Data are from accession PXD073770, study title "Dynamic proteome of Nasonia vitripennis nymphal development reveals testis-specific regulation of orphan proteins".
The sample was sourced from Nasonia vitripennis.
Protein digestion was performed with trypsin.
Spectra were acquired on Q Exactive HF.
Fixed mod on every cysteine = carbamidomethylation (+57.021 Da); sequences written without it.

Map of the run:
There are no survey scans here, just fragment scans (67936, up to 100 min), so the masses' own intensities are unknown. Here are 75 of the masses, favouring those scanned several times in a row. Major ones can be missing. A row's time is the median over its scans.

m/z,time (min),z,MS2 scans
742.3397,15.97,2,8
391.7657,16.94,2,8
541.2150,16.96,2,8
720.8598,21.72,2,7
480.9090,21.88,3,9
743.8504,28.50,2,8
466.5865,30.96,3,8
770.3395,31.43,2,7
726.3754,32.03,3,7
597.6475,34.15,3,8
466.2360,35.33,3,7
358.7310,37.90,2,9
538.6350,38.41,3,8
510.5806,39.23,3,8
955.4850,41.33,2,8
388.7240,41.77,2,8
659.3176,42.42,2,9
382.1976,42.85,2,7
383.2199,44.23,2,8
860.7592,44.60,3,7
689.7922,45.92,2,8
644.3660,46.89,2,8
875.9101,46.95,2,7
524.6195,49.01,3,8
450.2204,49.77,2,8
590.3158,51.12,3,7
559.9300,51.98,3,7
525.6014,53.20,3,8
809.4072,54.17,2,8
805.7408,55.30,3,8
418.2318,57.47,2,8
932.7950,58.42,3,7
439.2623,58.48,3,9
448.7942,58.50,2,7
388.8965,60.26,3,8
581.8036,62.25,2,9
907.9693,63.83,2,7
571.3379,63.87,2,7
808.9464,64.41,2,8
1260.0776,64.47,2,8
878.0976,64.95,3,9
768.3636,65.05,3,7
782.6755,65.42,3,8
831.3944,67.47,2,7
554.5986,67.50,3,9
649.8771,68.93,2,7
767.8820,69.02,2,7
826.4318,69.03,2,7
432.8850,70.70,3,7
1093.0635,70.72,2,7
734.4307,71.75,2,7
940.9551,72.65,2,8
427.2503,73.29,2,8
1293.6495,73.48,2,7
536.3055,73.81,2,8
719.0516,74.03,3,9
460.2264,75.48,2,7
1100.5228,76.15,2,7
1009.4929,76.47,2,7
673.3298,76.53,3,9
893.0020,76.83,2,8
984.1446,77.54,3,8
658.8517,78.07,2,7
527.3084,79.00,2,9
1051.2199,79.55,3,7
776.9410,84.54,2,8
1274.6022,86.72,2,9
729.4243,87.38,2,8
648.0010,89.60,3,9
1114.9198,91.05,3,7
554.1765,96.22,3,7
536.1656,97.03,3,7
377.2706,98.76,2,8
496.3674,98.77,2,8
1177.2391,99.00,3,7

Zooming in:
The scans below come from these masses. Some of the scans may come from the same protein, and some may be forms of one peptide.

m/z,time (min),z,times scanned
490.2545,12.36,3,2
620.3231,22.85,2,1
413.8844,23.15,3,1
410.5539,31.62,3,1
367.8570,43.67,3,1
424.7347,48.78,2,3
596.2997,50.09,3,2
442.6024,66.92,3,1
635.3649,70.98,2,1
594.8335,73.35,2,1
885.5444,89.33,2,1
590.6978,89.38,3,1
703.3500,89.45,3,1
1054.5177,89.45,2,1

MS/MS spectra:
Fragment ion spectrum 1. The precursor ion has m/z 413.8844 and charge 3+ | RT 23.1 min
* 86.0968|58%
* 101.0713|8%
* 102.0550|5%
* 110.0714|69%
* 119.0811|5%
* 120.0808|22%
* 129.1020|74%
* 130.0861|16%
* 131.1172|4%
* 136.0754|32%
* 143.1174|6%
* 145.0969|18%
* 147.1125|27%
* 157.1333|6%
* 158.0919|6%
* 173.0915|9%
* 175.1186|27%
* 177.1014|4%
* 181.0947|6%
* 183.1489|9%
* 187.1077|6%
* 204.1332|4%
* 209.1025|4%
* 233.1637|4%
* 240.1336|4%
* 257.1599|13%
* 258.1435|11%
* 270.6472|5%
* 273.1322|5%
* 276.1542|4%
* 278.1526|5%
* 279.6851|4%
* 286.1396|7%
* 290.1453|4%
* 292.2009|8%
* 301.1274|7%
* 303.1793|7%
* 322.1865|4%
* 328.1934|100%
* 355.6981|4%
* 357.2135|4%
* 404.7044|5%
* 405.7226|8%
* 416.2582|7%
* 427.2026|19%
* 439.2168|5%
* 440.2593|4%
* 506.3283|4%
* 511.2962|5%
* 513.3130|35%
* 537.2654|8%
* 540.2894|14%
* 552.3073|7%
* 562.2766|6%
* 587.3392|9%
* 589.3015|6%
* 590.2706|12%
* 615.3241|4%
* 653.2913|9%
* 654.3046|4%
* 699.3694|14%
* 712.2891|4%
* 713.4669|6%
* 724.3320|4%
Fragment ions:
| m/z | ion |
|---|---|
| 175.1186 | y1 |
| 303.1793 | y2 |
| 416.2582 | y3 |
| 513.3130 | y4 |
| 257.1599 | y4 2+ |
| 301.1274 | b2 |
| 590.2706 | b5 |
| 158.0919 | y1-NH3 |
| 273.1322 | a2 |
| 562.2766 | a5 |
| 86.0968 | immonium L/I |
| 101.0713 | immonium Q |
| 110.0714 | immonium H |
| 120.0808 | immonium F |
| 136.0754 | immonium Y |
ID: HYFAAHPLQR
Posterior probability: 0.99
Protein: Acyl-CoA dehydrogenase family member 9, mitochondrial (A0A7M7QD09)

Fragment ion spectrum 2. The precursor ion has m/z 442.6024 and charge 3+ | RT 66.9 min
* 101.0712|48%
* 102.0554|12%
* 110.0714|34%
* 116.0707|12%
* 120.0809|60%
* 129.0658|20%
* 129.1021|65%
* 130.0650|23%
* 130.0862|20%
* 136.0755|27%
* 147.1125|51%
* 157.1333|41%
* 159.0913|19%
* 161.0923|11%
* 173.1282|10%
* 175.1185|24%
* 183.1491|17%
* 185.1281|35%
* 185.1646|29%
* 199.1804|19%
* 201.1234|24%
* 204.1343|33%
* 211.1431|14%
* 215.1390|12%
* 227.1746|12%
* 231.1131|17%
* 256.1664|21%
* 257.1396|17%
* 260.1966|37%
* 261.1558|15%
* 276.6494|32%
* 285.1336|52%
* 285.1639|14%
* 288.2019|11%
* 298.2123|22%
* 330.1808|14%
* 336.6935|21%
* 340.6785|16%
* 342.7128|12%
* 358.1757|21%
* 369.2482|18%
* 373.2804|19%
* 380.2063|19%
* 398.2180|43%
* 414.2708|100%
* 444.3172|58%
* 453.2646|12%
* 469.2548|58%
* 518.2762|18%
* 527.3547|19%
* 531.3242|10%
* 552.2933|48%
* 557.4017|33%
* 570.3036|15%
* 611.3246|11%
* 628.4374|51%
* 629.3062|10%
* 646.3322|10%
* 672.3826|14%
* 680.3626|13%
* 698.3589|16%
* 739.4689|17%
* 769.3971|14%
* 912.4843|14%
Fragment ions:
| m/z | ion |
|---|---|
| 147.1125 | y1 |
| 260.1966 | y2 |
| 373.2804 | y3 |
| 444.3172 | y4 |
| 557.4017 | y5 |
| 628.4374 | y6 |
| 285.1336 | b2 |
| 398.2180 | b3 |
| 469.2548 | b4 |
| 570.3036 | b5 |
| 698.3589 | b6 |
| 769.3971 | b7 |
| 129.1021 | y1-H2O |
| 130.0862 | y1-NH3 |
| 739.4689 | y7-NH3 |
| 380.2063 | b3-H2O |
| 552.2933 | b5-H2O |
| 276.6494 | b5-H2O 2+ |
| 340.6785 | b6-H2O 2+ |
| 257.1396 | a2 |
| 157.1333 | internal IA-CO |
| 185.1281 | internal IA |
| 199.1804 | internal LL-CO |
| 227.1746 | internal LL |
| 256.1664 | internal AIA |
| 298.2123 | internal IAL |
| 369.2482 | internal AIAL |
| 101.0712 | immonium Q |
| 110.0714 | immonium H |
| 120.0809 | immonium F |
ID: HFIATQAIALLK
Posterior probability: 0.99
Protein: Acyl-CoA dehydrogenase family member 9, mitochondrial (A0A7M7QD09)

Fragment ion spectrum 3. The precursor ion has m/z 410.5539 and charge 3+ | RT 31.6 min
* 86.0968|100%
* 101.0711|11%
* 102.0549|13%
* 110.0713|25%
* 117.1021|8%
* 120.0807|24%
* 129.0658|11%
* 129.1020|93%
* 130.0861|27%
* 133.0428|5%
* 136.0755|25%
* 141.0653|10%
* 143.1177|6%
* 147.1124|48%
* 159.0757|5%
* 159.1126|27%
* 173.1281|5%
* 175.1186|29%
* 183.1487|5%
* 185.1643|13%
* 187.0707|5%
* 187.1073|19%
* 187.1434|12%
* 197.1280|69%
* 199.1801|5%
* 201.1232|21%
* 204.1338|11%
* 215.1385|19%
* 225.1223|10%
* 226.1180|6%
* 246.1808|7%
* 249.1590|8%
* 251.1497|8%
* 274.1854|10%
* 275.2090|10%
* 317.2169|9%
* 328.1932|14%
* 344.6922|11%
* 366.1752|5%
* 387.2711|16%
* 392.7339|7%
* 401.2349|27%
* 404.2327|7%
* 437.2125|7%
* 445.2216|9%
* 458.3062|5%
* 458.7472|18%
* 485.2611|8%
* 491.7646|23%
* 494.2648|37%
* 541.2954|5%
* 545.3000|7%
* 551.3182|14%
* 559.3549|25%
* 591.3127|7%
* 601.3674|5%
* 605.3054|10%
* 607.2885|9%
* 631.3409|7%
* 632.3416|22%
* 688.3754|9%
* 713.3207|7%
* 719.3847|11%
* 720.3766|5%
Fragment ions:
| m/z | ion |
|---|---|
| 147.1124 | y1 |
| 275.2090 | y2 |
| 551.3182 | y4 |
| 688.3754 | y5 |
| 344.6922 | y5 2+ |
| 401.2349 | y6 2+ |
| 458.7472 | y7 2+ |
| 494.2648 | y8 2+ |
| 129.1020 | y1-H2O |
| 130.0861 | y1-NH3 |
| 485.2611 | y8-H2O 2+ |
| 225.1223 | b2-H2O |
| 102.0549 | a1 |
| 215.1385 | a2 |
| 366.1752 | internal DLH |
| 437.2125 | internal ADLH |
| 86.0968 | immonium L/I |
| 110.0713 | immonium H |
| 120.0807 | immonium F |
ID: ELADLHFEKK
Posterior probability: 0.99
Protein: Acyl-CoA dehydrogenase family member 9, mitochondrial (A0A7M7QD09)

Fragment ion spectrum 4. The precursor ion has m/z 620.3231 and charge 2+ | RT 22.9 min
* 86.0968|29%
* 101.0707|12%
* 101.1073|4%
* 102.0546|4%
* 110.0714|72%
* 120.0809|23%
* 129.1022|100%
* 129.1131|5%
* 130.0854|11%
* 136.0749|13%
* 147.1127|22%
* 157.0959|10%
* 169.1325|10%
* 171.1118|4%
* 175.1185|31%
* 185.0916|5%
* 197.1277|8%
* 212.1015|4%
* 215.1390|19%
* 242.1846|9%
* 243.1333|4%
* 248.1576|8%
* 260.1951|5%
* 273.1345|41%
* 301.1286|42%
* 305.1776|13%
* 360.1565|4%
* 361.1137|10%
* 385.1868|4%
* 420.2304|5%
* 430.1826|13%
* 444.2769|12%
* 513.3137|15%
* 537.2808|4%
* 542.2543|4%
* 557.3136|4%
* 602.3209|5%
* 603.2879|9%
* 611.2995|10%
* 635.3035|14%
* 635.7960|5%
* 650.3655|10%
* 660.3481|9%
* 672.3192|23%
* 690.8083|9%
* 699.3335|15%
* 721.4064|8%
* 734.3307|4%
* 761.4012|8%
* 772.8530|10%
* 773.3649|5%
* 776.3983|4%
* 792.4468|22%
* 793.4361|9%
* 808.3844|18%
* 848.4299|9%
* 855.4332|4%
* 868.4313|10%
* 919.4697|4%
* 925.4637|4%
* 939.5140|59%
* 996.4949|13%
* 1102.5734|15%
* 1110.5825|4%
Same neutral mass as scan 1, at another charge and at about the same time. Shared peaks include that scan's b2, y1 and y4.
Fragment ions:
| m/z | ion |
|---|---|
| 175.1185 | y1 |
| 513.3137 | y4 |
| 650.3655 | y5 |
| 721.4064 | y6 |
| 792.4468 | y7 |
| 939.5140 | y8 |
| 1102.5734 | y9 |
| 301.1286 | b2 |
| 430.1826 | b3-H2O |
| 273.1345 | a2 |
| 86.0968 | immonium L/I |
| 101.0707 | immonium Q |
| 110.0714 | immonium H |
| 120.0809 | immonium F |
| 129.1131 | immonium R |
| 136.0749 | immonium Y |
ID: HYFAAHPLQR
Posterior probability: 0.99
Protein: Acyl-CoA dehydrogenase family member 9, mitochondrial (A0A7M7QD09)
Apparently also in the isolation window: KPETSEPVAASTSEPVTK/3 at m/z 619.99, with y1 147.1127, y2 248.1576, y4 444.2769, b6 672.3192, y7 761.4012, y8 848.4299, y9 919.4697

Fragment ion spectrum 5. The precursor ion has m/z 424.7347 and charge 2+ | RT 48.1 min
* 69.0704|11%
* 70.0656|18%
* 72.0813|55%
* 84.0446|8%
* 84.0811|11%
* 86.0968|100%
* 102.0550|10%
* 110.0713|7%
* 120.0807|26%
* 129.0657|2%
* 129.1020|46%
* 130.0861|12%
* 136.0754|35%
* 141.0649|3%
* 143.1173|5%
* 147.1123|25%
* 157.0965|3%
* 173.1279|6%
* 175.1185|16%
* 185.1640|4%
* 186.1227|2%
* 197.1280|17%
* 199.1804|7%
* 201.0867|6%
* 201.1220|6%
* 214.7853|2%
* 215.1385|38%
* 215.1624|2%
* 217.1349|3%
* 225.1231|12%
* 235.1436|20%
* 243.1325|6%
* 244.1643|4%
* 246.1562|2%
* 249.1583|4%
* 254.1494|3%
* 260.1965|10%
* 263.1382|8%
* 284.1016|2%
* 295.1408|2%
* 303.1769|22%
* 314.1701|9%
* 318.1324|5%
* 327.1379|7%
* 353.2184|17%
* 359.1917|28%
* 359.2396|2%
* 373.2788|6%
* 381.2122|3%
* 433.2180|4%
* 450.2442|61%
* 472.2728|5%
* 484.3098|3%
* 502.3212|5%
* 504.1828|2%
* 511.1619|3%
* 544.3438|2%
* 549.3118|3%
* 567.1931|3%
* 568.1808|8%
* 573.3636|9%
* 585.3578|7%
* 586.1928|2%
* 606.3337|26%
Fragment ions:
| m/z | ion |
|---|---|
| 175.1185 | y1 |
| 246.1562 | y2 |
| 303.1769 | y3 |
| 450.2442 | y4 |
| 549.3118 | y5 |
| 606.3337 | y6 |
| 243.1325 | b2 |
| 433.2180 | y4-NH3 |
| 225.1231 | b2-H2O |
| 381.2122 | b4-H2O |
| 102.0550 | a1 |
| 215.1385 | a2 |
| 129.0657 | internal GA |
| 129.1020 | internal GV-CO |
| 157.0965 | internal GV |
| 72.0813 | immonium V |
| 84.0446 | immonium E-H2O |
| 86.0968 | immonium L/I |
| 120.0807 | immonium F |
ID: ELGVFGAR
Posterior probability: 0.99
Protein: Acyl-CoA dehydrogenase family member 9, mitochondrial (A0A7M7QD09)

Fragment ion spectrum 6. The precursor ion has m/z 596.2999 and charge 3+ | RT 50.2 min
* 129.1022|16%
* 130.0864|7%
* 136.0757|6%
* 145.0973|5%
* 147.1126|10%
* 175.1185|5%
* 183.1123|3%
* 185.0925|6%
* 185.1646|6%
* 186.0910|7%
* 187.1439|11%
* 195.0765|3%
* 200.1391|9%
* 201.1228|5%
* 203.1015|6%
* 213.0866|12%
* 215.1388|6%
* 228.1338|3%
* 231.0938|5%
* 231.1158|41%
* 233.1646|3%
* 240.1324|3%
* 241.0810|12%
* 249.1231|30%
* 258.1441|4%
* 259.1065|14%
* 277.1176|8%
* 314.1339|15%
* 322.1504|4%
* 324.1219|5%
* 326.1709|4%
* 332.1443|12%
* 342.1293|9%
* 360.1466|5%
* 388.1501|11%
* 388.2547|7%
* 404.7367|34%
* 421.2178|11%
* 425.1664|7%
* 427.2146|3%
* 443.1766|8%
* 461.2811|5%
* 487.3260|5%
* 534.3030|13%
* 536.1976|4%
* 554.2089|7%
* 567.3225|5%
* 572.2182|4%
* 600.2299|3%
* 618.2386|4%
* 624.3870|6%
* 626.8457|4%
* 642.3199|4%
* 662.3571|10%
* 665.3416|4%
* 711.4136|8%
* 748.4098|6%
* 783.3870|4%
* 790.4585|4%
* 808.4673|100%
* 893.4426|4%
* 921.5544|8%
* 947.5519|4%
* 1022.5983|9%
Fragment ions:
| m/z | ion |
|---|---|
| 147.1126 | y1 |
| 388.2547 | y3 |
| 487.3260 | y4 |
| 624.3870 | y5 |
| 711.4136 | y6 |
| 808.4673 | y7 |
| 404.7367 | y7 2+ |
| 921.5544 | y8 |
| 461.2811 | y8 2+ |
| 1022.5983 | y9 |
| 626.8457 | y11 2+ |
| 277.1176 | b2 |
| 129.1022 | y1-H2O |
| 130.0864 | y1-NH3 |
| 258.1441 | y2-NH3 |
| 790.4585 | y7-H2O |
| 567.3225 | y10-H2O 2+ |
| 259.1065 | b2-H2O |
| 388.1501 | b3-H2O |
| 618.2386 | b5-H2O |
| 249.1231 | a2 |
| 185.0925 | internal PS |
| 187.1439 | internal TI-CO |
| 215.1388 | internal TI |
| 314.1339 | internal TET-H2O |
| 322.1504 | internal PSH |
| 332.1443 | internal TET |
| 421.2178 | internal PSHV |
| 534.3030 | internal PSHVL |
| 662.3571 | internal PSHVLQ |
ID: EFEETETIPSHVLQK
Posterior probability: 0.99
Protein: Acyl-CoA dehydrogenase family member 9, mitochondrial (A0A7M7QD09)

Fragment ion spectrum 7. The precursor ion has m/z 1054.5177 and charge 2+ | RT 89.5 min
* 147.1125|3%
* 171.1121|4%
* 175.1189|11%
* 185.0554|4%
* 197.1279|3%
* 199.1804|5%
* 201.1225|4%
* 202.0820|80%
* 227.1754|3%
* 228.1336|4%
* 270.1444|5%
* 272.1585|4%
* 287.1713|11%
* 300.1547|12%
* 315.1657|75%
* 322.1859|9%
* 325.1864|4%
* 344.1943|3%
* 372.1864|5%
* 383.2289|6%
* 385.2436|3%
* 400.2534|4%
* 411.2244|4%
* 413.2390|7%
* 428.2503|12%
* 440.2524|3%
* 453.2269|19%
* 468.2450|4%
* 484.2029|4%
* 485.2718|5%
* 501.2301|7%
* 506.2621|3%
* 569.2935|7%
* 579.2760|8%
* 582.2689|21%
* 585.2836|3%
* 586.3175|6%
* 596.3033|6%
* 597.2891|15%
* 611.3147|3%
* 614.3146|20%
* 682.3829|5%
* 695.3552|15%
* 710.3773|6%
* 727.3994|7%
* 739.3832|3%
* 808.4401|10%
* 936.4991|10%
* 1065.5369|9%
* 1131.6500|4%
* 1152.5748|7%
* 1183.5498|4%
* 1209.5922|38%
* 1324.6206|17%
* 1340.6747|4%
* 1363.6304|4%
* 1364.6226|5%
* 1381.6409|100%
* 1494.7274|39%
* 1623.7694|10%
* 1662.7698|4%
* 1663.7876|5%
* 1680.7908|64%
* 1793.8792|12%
Fragment ions:
| m/z | ion |
|---|---|
| 175.1189 | y1 |
| 322.1859 | y2 |
| 453.2269 | y3 |
| 582.2689 | y4 |
| 695.3552 | y5 |
| 808.4401 | y6 |
| 936.4991 | y7 |
| 1065.5369 | y8 |
| 1152.5748 | y9 |
| 1209.5922 | y10 |
| 1324.6206 | y11 |
| 1381.6409 | y12 |
| 1494.7274 | y13 |
| 1623.7694 | y14 |
| 1680.7908 | y15 |
| 1793.8792 | y16 |
| 202.0820 | b2 |
| 315.1657 | b3 |
| 428.2503 | b4 |
| 485.2718 | b5 |
| 614.3146 | b6 |
| 727.3994 | b7 |
| 1363.6304 | y12-H2O |
| 1364.6226 | y12-NH3 |
| 1662.7698 | y15-H2O |
| 185.0554 | b2-NH3 |
| 411.2244 | b4-NH3 |
| 468.2450 | b5-NH3 |
| 596.3033 | b6-H2O |
| 597.2891 | b6-NH3 |
| 710.3773 | b7-NH3 |
| 287.1713 | a3 |
| 400.2534 | a4 |
| 586.3175 | a6 |
| 171.1121 | internal IG |
| 199.1804 | internal II-CO |
| 227.1754 | internal II |
| 228.1336 | internal NI |
| 300.1547 | internal IGE |
| 413.2390 | internal IIGE |
ID: SNIIGEIGDGSEQLLEMFR
Posterior probability: 0.99
Protein: Acyl-CoA dehydrogenase family member 9, mitochondrial (A0A7M7QD09)

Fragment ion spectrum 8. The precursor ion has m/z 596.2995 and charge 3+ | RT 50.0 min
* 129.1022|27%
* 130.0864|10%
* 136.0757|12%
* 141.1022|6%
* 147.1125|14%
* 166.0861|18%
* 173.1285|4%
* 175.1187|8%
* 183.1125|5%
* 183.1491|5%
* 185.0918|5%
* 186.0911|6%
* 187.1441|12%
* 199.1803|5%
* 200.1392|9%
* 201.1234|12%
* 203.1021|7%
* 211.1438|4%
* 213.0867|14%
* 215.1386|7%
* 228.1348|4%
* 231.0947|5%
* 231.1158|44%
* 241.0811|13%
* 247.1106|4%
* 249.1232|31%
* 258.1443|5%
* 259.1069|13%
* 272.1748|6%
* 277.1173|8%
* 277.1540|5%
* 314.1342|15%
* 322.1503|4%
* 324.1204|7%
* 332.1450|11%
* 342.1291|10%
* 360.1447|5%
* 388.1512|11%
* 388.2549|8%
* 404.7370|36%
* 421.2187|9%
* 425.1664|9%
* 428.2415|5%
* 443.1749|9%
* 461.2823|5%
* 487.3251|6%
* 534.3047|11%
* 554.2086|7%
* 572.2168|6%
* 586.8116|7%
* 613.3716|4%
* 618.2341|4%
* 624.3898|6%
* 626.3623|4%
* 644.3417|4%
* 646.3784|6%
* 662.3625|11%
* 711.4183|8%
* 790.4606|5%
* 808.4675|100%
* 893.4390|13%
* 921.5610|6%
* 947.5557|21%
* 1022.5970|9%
The same precursor as scan 6 and at about the same time. Shared peaks include scan 6's y4, y5, y6, y7, y7 2+, y8, y8 2+ and y9.
Fragment ions:
| m/z | ion |
|---|---|
| 147.1125 | y1 |
| 388.2549 | y3 |
| 487.3251 | y4 |
| 624.3898 | y5 |
| 711.4183 | y6 |
| 808.4675 | y7 |
| 404.7370 | y7 2+ |
| 921.5610 | y8 |
| 461.2823 | y8 2+ |
| 1022.5970 | y9 |
| 277.1173 | b2 |
| 129.1022 | y1-H2O |
| 130.0864 | y1-NH3 |
| 258.1443 | y2-NH3 |
| 790.4606 | y7-H2O |
| 259.1069 | b2-H2O |
| 388.1512 | b3-H2O |
| 618.2341 | b5-H2O |
| 249.1232 | a2 |
| 314.1342 | internal TET-H2O |
| 322.1503 | internal PSH |
| 332.1450 | internal TET |
| 421.2187 | internal PSHV |
| 534.3047 | internal PSHVL |
| 662.3625 | internal PSHVLQ |
ID: EFEETETIPSHVLQK
Posterior probability: 0.99
Protein: Acyl-CoA dehydrogenase family member 9, mitochondrial (A0A7M7QD09)

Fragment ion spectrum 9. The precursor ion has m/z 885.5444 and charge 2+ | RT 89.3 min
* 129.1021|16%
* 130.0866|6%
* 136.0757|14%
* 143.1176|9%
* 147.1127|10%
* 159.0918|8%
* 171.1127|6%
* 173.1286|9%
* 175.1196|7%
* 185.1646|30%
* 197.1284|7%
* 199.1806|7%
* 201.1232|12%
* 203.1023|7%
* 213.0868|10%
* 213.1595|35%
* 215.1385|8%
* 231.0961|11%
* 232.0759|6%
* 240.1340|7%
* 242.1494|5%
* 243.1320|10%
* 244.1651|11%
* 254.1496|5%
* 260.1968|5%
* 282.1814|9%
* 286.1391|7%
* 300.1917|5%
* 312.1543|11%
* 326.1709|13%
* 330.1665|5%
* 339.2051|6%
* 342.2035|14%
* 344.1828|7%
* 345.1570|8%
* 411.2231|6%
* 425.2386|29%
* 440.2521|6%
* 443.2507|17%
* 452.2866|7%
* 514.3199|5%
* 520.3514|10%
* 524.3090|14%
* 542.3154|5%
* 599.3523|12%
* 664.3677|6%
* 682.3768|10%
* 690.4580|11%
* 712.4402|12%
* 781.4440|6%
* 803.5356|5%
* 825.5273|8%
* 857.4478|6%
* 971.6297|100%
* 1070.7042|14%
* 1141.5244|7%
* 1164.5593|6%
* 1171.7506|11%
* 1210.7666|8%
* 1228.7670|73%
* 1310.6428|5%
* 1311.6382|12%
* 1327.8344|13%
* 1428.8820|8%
Fragment ions:
| m/z | ion |
|---|---|
| 147.1127 | y1 |
| 260.1968 | y2 |
| 520.3514 | y4 |
| 690.4580 | y6 |
| 803.5356 | y7 |
| 971.6297 | y9 |
| 1070.7042 | y10 |
| 1171.7506 | y11 |
| 1228.7670 | y12 |
| 1327.8344 | y13 |
| 1428.8820 | y14 |
| 213.1595 | b2 |
| 342.2035 | b3 |
| 443.2507 | b4 |
| 542.3154 | b5 |
| 129.1021 | y1-H2O |
| 130.0866 | y1-NH3 |
| 1210.7666 | y12-H2O |
| 425.2386 | b4-H2O |
| 524.3090 | b5-H2O |
| 682.3768 | b7-H2O |
| 781.4440 | b8-H2O |
| 185.1646 | a2 |
| 514.3199 | a5 |
| 143.1176 | internal LG-CO |
| 171.1127 | internal LG |
| 173.1286 | internal TV-CO |
| 197.1284 | internal VP |
| 201.1232 | internal TV |
| 203.1023 | internal ET-CO |
| 213.0868 | internal ET-H2O |
| 215.1385 | internal LE-CO |
| 231.0961 | internal ET |
| 242.1494 | internal ALG |
| 243.1320 | internal LE |
| 282.1814 | internal PAL |
| 312.1543 | internal ETV-H2O |
| 326.1709 | internal LET-H2O |
| 330.1665 | internal ETV |
| 339.2051 | internal PALG |
| 344.1828 | internal LET |
| 452.2866 | internal PALGL |
| 599.3523 | internal PALGLF |
ID: VLETVGTVPALGLFLLK
Posterior probability: 0.99
Protein: Acyl-CoA dehydrogenase family member 9, mitochondrial (A0A7M7QD09)

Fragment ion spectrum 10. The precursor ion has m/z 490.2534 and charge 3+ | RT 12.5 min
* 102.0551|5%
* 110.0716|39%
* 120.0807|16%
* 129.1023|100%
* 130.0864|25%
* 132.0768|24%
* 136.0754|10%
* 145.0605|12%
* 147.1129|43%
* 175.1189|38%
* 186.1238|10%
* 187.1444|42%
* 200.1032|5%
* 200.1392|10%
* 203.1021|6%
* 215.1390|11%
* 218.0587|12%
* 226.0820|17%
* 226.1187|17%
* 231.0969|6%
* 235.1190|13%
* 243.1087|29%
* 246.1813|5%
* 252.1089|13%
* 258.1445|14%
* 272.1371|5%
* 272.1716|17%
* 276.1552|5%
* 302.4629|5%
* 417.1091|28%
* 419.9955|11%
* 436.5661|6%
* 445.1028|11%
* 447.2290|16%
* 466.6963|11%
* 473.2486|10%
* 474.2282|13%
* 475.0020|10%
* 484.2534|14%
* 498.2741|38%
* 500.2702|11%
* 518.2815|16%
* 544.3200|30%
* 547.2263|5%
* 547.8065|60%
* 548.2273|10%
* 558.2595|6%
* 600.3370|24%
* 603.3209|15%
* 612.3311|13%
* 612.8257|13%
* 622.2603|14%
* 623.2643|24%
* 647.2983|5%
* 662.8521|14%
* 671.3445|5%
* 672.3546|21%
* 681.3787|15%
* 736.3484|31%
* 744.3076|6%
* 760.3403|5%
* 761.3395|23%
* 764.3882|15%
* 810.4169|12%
Fragment ions:
| m/z | ion |
|---|---|
| 175.1189 | y1 |
| 544.3200 | y5 |
| 681.3787 | y6 |
| 810.4169 | y7 |
| 498.2741 | y9 2+ |
| 547.8065 | y10 2+ |
| 612.3311 | y11 2+ |
| 662.8521 | y12 2+ |
| 145.0605 | b2 |
| 603.3209 | y11-H2O 2+ |
| 484.2534 | prec-H2O 3+ |
| 102.0551 | immonium E |
| 110.0716 | immonium H |
ID: SGTEVGKEHGALQR
Posterior probability: 0.99
Protein: Acyl-CoA dehydrogenase family member 9, mitochondrial (A0A7M7QD09)

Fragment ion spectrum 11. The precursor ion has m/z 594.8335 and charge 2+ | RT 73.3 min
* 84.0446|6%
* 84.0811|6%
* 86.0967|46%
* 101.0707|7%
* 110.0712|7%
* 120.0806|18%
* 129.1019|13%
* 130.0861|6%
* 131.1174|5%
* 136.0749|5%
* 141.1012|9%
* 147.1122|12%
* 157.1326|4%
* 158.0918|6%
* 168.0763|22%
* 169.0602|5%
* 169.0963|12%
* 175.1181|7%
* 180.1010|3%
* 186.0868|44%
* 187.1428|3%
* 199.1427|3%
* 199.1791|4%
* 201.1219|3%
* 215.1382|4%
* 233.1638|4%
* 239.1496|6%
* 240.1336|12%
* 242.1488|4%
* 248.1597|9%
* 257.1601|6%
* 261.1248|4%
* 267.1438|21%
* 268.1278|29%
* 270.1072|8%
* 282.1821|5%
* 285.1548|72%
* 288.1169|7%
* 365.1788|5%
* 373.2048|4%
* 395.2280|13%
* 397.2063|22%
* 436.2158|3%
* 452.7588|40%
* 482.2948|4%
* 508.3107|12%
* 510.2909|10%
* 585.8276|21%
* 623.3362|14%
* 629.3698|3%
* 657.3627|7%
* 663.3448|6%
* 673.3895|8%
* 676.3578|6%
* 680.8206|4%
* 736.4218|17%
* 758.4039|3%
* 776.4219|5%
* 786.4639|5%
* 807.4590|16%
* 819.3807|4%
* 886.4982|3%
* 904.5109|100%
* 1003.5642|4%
Fragment ions:
| m/z | ion |
|---|---|
| 147.1122 | y1 |
| 248.1597 | y2 |
| 395.2280 | y3 |
| 508.3107 | y4 |
| 623.3362 | y5 |
| 736.4218 | y6 |
| 807.4590 | y7 |
| 904.5109 | y8 |
| 452.7588 | y8 2+ |
| 186.0868 | b2 |
| 285.1548 | b3 |
| 129.1019 | y1-H2O |
| 130.0861 | y1-NH3 |
| 886.4982 | y8-H2O |
| 168.0763 | b2-H2O |
| 169.0602 | b2-NH3 |
| 267.1438 | b3-H2O |
| 268.1278 | b3-NH3 |
| 365.1788 | b4-NH3 |
| 436.2158 | b5-NH3 |
| 663.3448 | b7-H2O |
| 776.4219 | b8-H2O |
| 101.0707 | a1 |
| 158.0918 | a2 |
| 257.1601 | a3 |
| 585.8276 | prec-H2O 2+ |
| 141.1012 | internal PA-CO |
| 169.0963 | internal PA |
| 282.1821 | internal PAI |
| 397.2063 | internal PAID |
| 510.2909 | internal PAIDI |
| 657.3627 | internal PAIDIF |
| 84.0446 | immonium Q-NH3 |
| 84.0811 | immonium K-NH3 |
| 86.0967 | immonium L/I |
| 120.0806 | immonium F |
ID: QGVPAIDIFTK
Posterior probability: 0.99
Protein: Acyl-CoA dehydrogenase family member 9, mitochondrial (A0A7M7QD09)

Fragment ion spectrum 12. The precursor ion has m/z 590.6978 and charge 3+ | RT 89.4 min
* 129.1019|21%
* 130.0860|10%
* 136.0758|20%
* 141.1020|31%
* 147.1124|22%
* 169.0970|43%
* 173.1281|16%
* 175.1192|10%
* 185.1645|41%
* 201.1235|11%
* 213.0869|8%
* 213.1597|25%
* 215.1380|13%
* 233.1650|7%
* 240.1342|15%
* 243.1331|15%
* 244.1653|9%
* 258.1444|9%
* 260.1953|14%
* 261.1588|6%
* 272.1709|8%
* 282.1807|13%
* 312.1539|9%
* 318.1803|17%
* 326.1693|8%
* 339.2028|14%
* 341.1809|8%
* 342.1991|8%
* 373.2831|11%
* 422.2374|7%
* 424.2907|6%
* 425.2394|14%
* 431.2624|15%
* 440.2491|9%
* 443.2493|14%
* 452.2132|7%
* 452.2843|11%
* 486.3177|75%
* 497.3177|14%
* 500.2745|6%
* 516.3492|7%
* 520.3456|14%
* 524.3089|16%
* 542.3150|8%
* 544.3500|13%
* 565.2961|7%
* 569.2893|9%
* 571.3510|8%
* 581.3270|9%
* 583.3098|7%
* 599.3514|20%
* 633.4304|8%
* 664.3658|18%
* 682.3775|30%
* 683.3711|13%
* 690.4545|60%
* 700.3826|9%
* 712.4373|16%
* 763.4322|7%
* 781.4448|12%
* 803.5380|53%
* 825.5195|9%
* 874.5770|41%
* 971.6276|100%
Same neutral mass as scan 9, in a different charge state and at about the same time. Recurring here: scan 9's b4, b5, y1, y2, y4, y6, y7 and y9.
Fragment ions:
| m/z | ion |
|---|---|
| 147.1124 | y1 |
| 260.1953 | y2 |
| 373.2831 | y3 |
| 520.3456 | y4 |
| 633.4304 | y5 |
| 690.4545 | y6 |
| 803.5380 | y7 |
| 874.5770 | y8 |
| 971.6276 | y9 |
| 486.3177 | y9 2+ |
| 213.1597 | b2 |
| 342.1991 | b3 |
| 443.2493 | b4 |
| 542.3150 | b5 |
| 700.3826 | b7 |
| 129.1019 | y1-H2O |
| 130.0860 | y1-NH3 |
| 425.2394 | b4-H2O |
| 524.3089 | b5-H2O |
| 581.3270 | b6-H2O |
| 682.3775 | b7-H2O |
| 781.4448 | b8-H2O |
| 185.1645 | a2 |
| 141.1020 | internal PA-CO |
| 169.0970 | internal PA |
| 173.1281 | internal TV-CO |
| 201.1235 | internal TV |
| 215.1380 | internal LE-CO |
| 233.1650 | internal LF-CO |
| 240.1342 | internal TVG-H2O |
| 243.1331 | internal LE |
| 258.1444 | internal TVG |
| 261.1588 | internal LF |
| 282.1807 | internal PAL |
| 318.1803 | internal GLF |
| 339.2028 | internal PALG |
| 431.2624 | internal LGLF |
| 452.2843 | internal PALGL |
| 599.3514 | internal PALGLF |
ID: VLETVGTVPALGLFLLK
Posterior probability: 0.99
Protein: Acyl-CoA dehydrogenase family member 9, mitochondrial (A0A7M7QD09)

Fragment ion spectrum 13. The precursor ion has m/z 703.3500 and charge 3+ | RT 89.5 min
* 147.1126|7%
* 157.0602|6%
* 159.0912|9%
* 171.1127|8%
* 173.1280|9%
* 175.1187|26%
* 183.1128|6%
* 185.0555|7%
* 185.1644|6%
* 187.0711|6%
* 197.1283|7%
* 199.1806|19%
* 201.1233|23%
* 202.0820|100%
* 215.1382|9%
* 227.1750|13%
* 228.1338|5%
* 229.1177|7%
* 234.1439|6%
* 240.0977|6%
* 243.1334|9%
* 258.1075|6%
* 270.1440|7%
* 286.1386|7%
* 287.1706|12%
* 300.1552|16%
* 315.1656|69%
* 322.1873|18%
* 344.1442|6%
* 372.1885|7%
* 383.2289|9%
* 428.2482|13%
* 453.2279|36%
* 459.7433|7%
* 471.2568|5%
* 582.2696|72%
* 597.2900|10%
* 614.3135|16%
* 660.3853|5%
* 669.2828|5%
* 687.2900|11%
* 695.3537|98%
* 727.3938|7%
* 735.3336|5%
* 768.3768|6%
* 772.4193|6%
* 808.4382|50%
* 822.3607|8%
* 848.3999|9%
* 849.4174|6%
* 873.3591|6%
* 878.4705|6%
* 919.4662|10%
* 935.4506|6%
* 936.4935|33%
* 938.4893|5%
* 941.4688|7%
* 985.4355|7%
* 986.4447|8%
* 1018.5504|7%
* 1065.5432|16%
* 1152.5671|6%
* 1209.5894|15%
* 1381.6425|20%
The same neutral mass as scan 7, in a different charge state and at about the same time. Shared peaks include that scan's y4, y5, y6, y7, y8, y9, y10 and y12.
Fragment ions:
| m/z | ion |
|---|---|
| 175.1187 | y1 |
| 322.1873 | y2 |
| 453.2279 | y3 |
| 582.2696 | y4 |
| 695.3537 | y5 |
| 808.4382 | y6 |
| 936.4935 | y7 |
| 1065.5432 | y8 |
| 1152.5671 | y9 |
| 1209.5894 | y10 |
| 1381.6425 | y12 |
| 202.0820 | b2 |
| 315.1656 | b3 |
| 428.2482 | b4 |
| 614.3135 | b6 |
| 727.3938 | b7 |
| 919.4662 | y7-NH3 |
| 459.7433 | y7-H2O 2+ |
| 185.0555 | b2-NH3 |
| 597.2900 | b6-NH3 |
| 287.1706 | a3 |
| 171.1127 | internal IG |
| 187.0711 | internal GE |
| 199.1806 | internal II-CO |
| 215.1382 | internal EI-CO |
| 227.1750 | internal II |
| 228.1338 | internal NI |
| 240.0977 | internal EQ-H2O |
| 243.1334 | internal EI |
| 258.1075 | internal EQ |
| 286.1386 | internal IGD |
| 300.1552 | internal IGE |
ID: SNIIGEIGDGSEQLLEMFR
Posterior probability: 0.99
Protein: Acyl-CoA dehydrogenase family member 9, mitochondrial (A0A7M7QD09)

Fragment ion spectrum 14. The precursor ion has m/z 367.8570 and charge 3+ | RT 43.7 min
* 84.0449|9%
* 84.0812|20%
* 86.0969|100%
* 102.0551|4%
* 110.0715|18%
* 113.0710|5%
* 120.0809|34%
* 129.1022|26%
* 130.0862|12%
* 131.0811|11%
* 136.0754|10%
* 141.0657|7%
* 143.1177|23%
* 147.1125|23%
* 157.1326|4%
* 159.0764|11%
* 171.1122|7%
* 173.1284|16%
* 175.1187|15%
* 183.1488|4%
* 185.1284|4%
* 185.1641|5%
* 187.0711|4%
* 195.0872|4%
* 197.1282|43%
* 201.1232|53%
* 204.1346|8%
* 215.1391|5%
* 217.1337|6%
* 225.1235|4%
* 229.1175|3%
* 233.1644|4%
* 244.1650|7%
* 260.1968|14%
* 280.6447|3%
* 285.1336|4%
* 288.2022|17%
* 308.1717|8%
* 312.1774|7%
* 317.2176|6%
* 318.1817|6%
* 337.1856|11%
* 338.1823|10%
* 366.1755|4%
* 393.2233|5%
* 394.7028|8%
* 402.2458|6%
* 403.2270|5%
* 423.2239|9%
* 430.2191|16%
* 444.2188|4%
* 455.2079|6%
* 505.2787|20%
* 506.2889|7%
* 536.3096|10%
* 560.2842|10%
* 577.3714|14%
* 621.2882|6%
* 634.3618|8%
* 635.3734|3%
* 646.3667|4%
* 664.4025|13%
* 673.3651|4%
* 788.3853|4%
Compared with scan 3, this peptide measures about 128.09 Da lighter. The peaks in common include that scan's y1. Shifted by that mass, divided by the ion's charge: that scan's y4 to 423.2239 (y3 here), y5 to 560.2842 (y4 here), y5 2+ to 280.6447 (y4 2+ here), y6 2+ to 337.1856 (y5 2+ here), y7 2+ to 394.7028 (y6 2+ here).
Fragment ions:
| m/z | ion |
|---|---|
| 147.1125 | y1 |
| 423.2239 | y3 |
| 560.2842 | y4 |
| 280.6447 | y4 2+ |
| 673.3651 | y5 |
| 337.1856 | y5 2+ |
| 788.3853 | y6 |
| 394.7028 | y6 2+ |
| 430.2191 | y7 2+ |
| 129.1022 | y1-H2O |
| 130.0862 | y1-NH3 |
| 225.1235 | b2-H2O |
| 102.0551 | a1 |
| 215.1391 | a2 |
| 366.1755 | internal DLH |
| 84.0449 | immonium E-H2O |
| 84.0812 | immonium K-NH3 |
| 86.0969 | immonium L/I |
| 110.0715 | immonium H |
| 120.0809 | immonium F |
ID: ELADLHFEK
Posterior probability: 0.99
Protein: Acyl-CoA dehydrogenase family member 9, mitochondrial (A0A7M7QD09)

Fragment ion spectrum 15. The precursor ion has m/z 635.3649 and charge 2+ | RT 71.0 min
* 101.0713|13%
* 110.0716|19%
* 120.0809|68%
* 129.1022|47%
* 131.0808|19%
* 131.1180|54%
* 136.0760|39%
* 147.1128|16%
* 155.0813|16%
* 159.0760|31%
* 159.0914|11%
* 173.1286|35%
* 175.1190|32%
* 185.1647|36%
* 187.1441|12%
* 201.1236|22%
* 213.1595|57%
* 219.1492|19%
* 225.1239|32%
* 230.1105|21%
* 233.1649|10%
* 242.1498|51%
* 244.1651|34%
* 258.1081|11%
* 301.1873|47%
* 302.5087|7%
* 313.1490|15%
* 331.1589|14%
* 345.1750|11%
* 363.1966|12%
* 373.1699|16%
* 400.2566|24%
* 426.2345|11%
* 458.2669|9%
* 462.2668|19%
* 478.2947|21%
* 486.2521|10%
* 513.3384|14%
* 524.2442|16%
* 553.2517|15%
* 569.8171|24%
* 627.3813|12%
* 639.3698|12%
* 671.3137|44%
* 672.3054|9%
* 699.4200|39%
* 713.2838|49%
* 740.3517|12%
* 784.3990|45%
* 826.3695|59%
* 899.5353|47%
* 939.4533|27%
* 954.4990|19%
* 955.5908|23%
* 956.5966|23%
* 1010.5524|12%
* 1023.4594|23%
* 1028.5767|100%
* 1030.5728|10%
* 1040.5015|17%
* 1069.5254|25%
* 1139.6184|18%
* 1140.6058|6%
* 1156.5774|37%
Fragment ions:
| m/z | ion |
|---|---|
| 147.1128 | y1 |
| 244.1651 | y2 |
| 301.1873 | y3 |
| 400.2566 | y4 |
| 513.3384 | y5 |
| 699.4200 | y6 |
| 899.5353 | y8 |
| 1028.5767 | y9 |
| 242.1498 | b2 |
| 129.1022 | y1-H2O |
| 1139.6184 | y10-NH3 |
| 569.8171 | y10-H2O 2+ |
| 225.1239 | b2-NH3 |
| 101.0713 | immonium Q |
| 159.0914 | immonium W |
ID: IQESIWLVGPK
Posterior probability: 0.99
Protein: Acyl-CoA dehydrogenase family member 9, mitochondrial (A0A7M7QD09)

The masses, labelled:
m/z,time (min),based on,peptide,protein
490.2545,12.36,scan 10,SGTEVGKEHGALQR,"Acyl-CoA dehydrogenase family member 9, mitochondrial (A0A7M7QD09)"
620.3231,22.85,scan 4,HYFAAHPLQR,"Acyl-CoA dehydrogenase family member 9, mitochondrial (A0A7M7QD09)"
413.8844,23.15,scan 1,HYFAAHPLQR,"Acyl-CoA dehydrogenase family member 9, mitochondrial (A0A7M7QD09)"
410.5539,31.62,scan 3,ELADLHFEKK,"Acyl-CoA dehydrogenase family member 9, mitochondrial (A0A7M7QD09)"
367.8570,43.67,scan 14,ELADLHFEK,"Acyl-CoA dehydrogenase family member 9, mitochondrial (A0A7M7QD09)"
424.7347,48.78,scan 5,ELGVFGAR,"Acyl-CoA dehydrogenase family member 9, mitochondrial (A0A7M7QD09)"
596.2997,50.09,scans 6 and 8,EFEETETIPSHVLQK,"Acyl-CoA dehydrogenase family member 9, mitochondrial (A0A7M7QD09)"
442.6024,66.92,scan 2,HFIATQAIALLK,"Acyl-CoA dehydrogenase family member 9, mitochondrial (A0A7M7QD09)"
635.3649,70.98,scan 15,IQESIWLVGPK,"Acyl-CoA dehydrogenase family member 9, mitochondrial (A0A7M7QD09)"
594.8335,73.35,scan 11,QGVPAIDIFTK,"Acyl-CoA dehydrogenase family member 9, mitochondrial (A0A7M7QD09)"
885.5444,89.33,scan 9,VLETVGTVPALGLFLLK,"Acyl-CoA dehydrogenase family member 9, mitochondrial (A0A7M7QD09)"
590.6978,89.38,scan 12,VLETVGTVPALGLFLLK,"Acyl-CoA dehydrogenase family member 9, mitochondrial (A0A7M7QD09)"
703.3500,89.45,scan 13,SNIIGEIGDGSEQLLEMFR,"Acyl-CoA dehydrogenase family member 9, mitochondrial (A0A7M7QD09)"
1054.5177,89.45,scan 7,SNIIGEIGDGSEQLLEMFR,"Acyl-CoA dehydrogenase family member 9, mitochondrial (A0A7M7QD09)"

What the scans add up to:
- Scans 1, 2, 3, 4, 5, 6, 7, 8, 9, 10, 11, 12, 13, 14 and 15: 11 peptides of Acyl-CoA dehydrogenase family member 9, mitochondrial (A0A7M7QD09). These scans cover residues 103-117, 120-127, 145-172, 301-319, 323-334, 412-422, 531-544 and 612-631 of its 633 residues.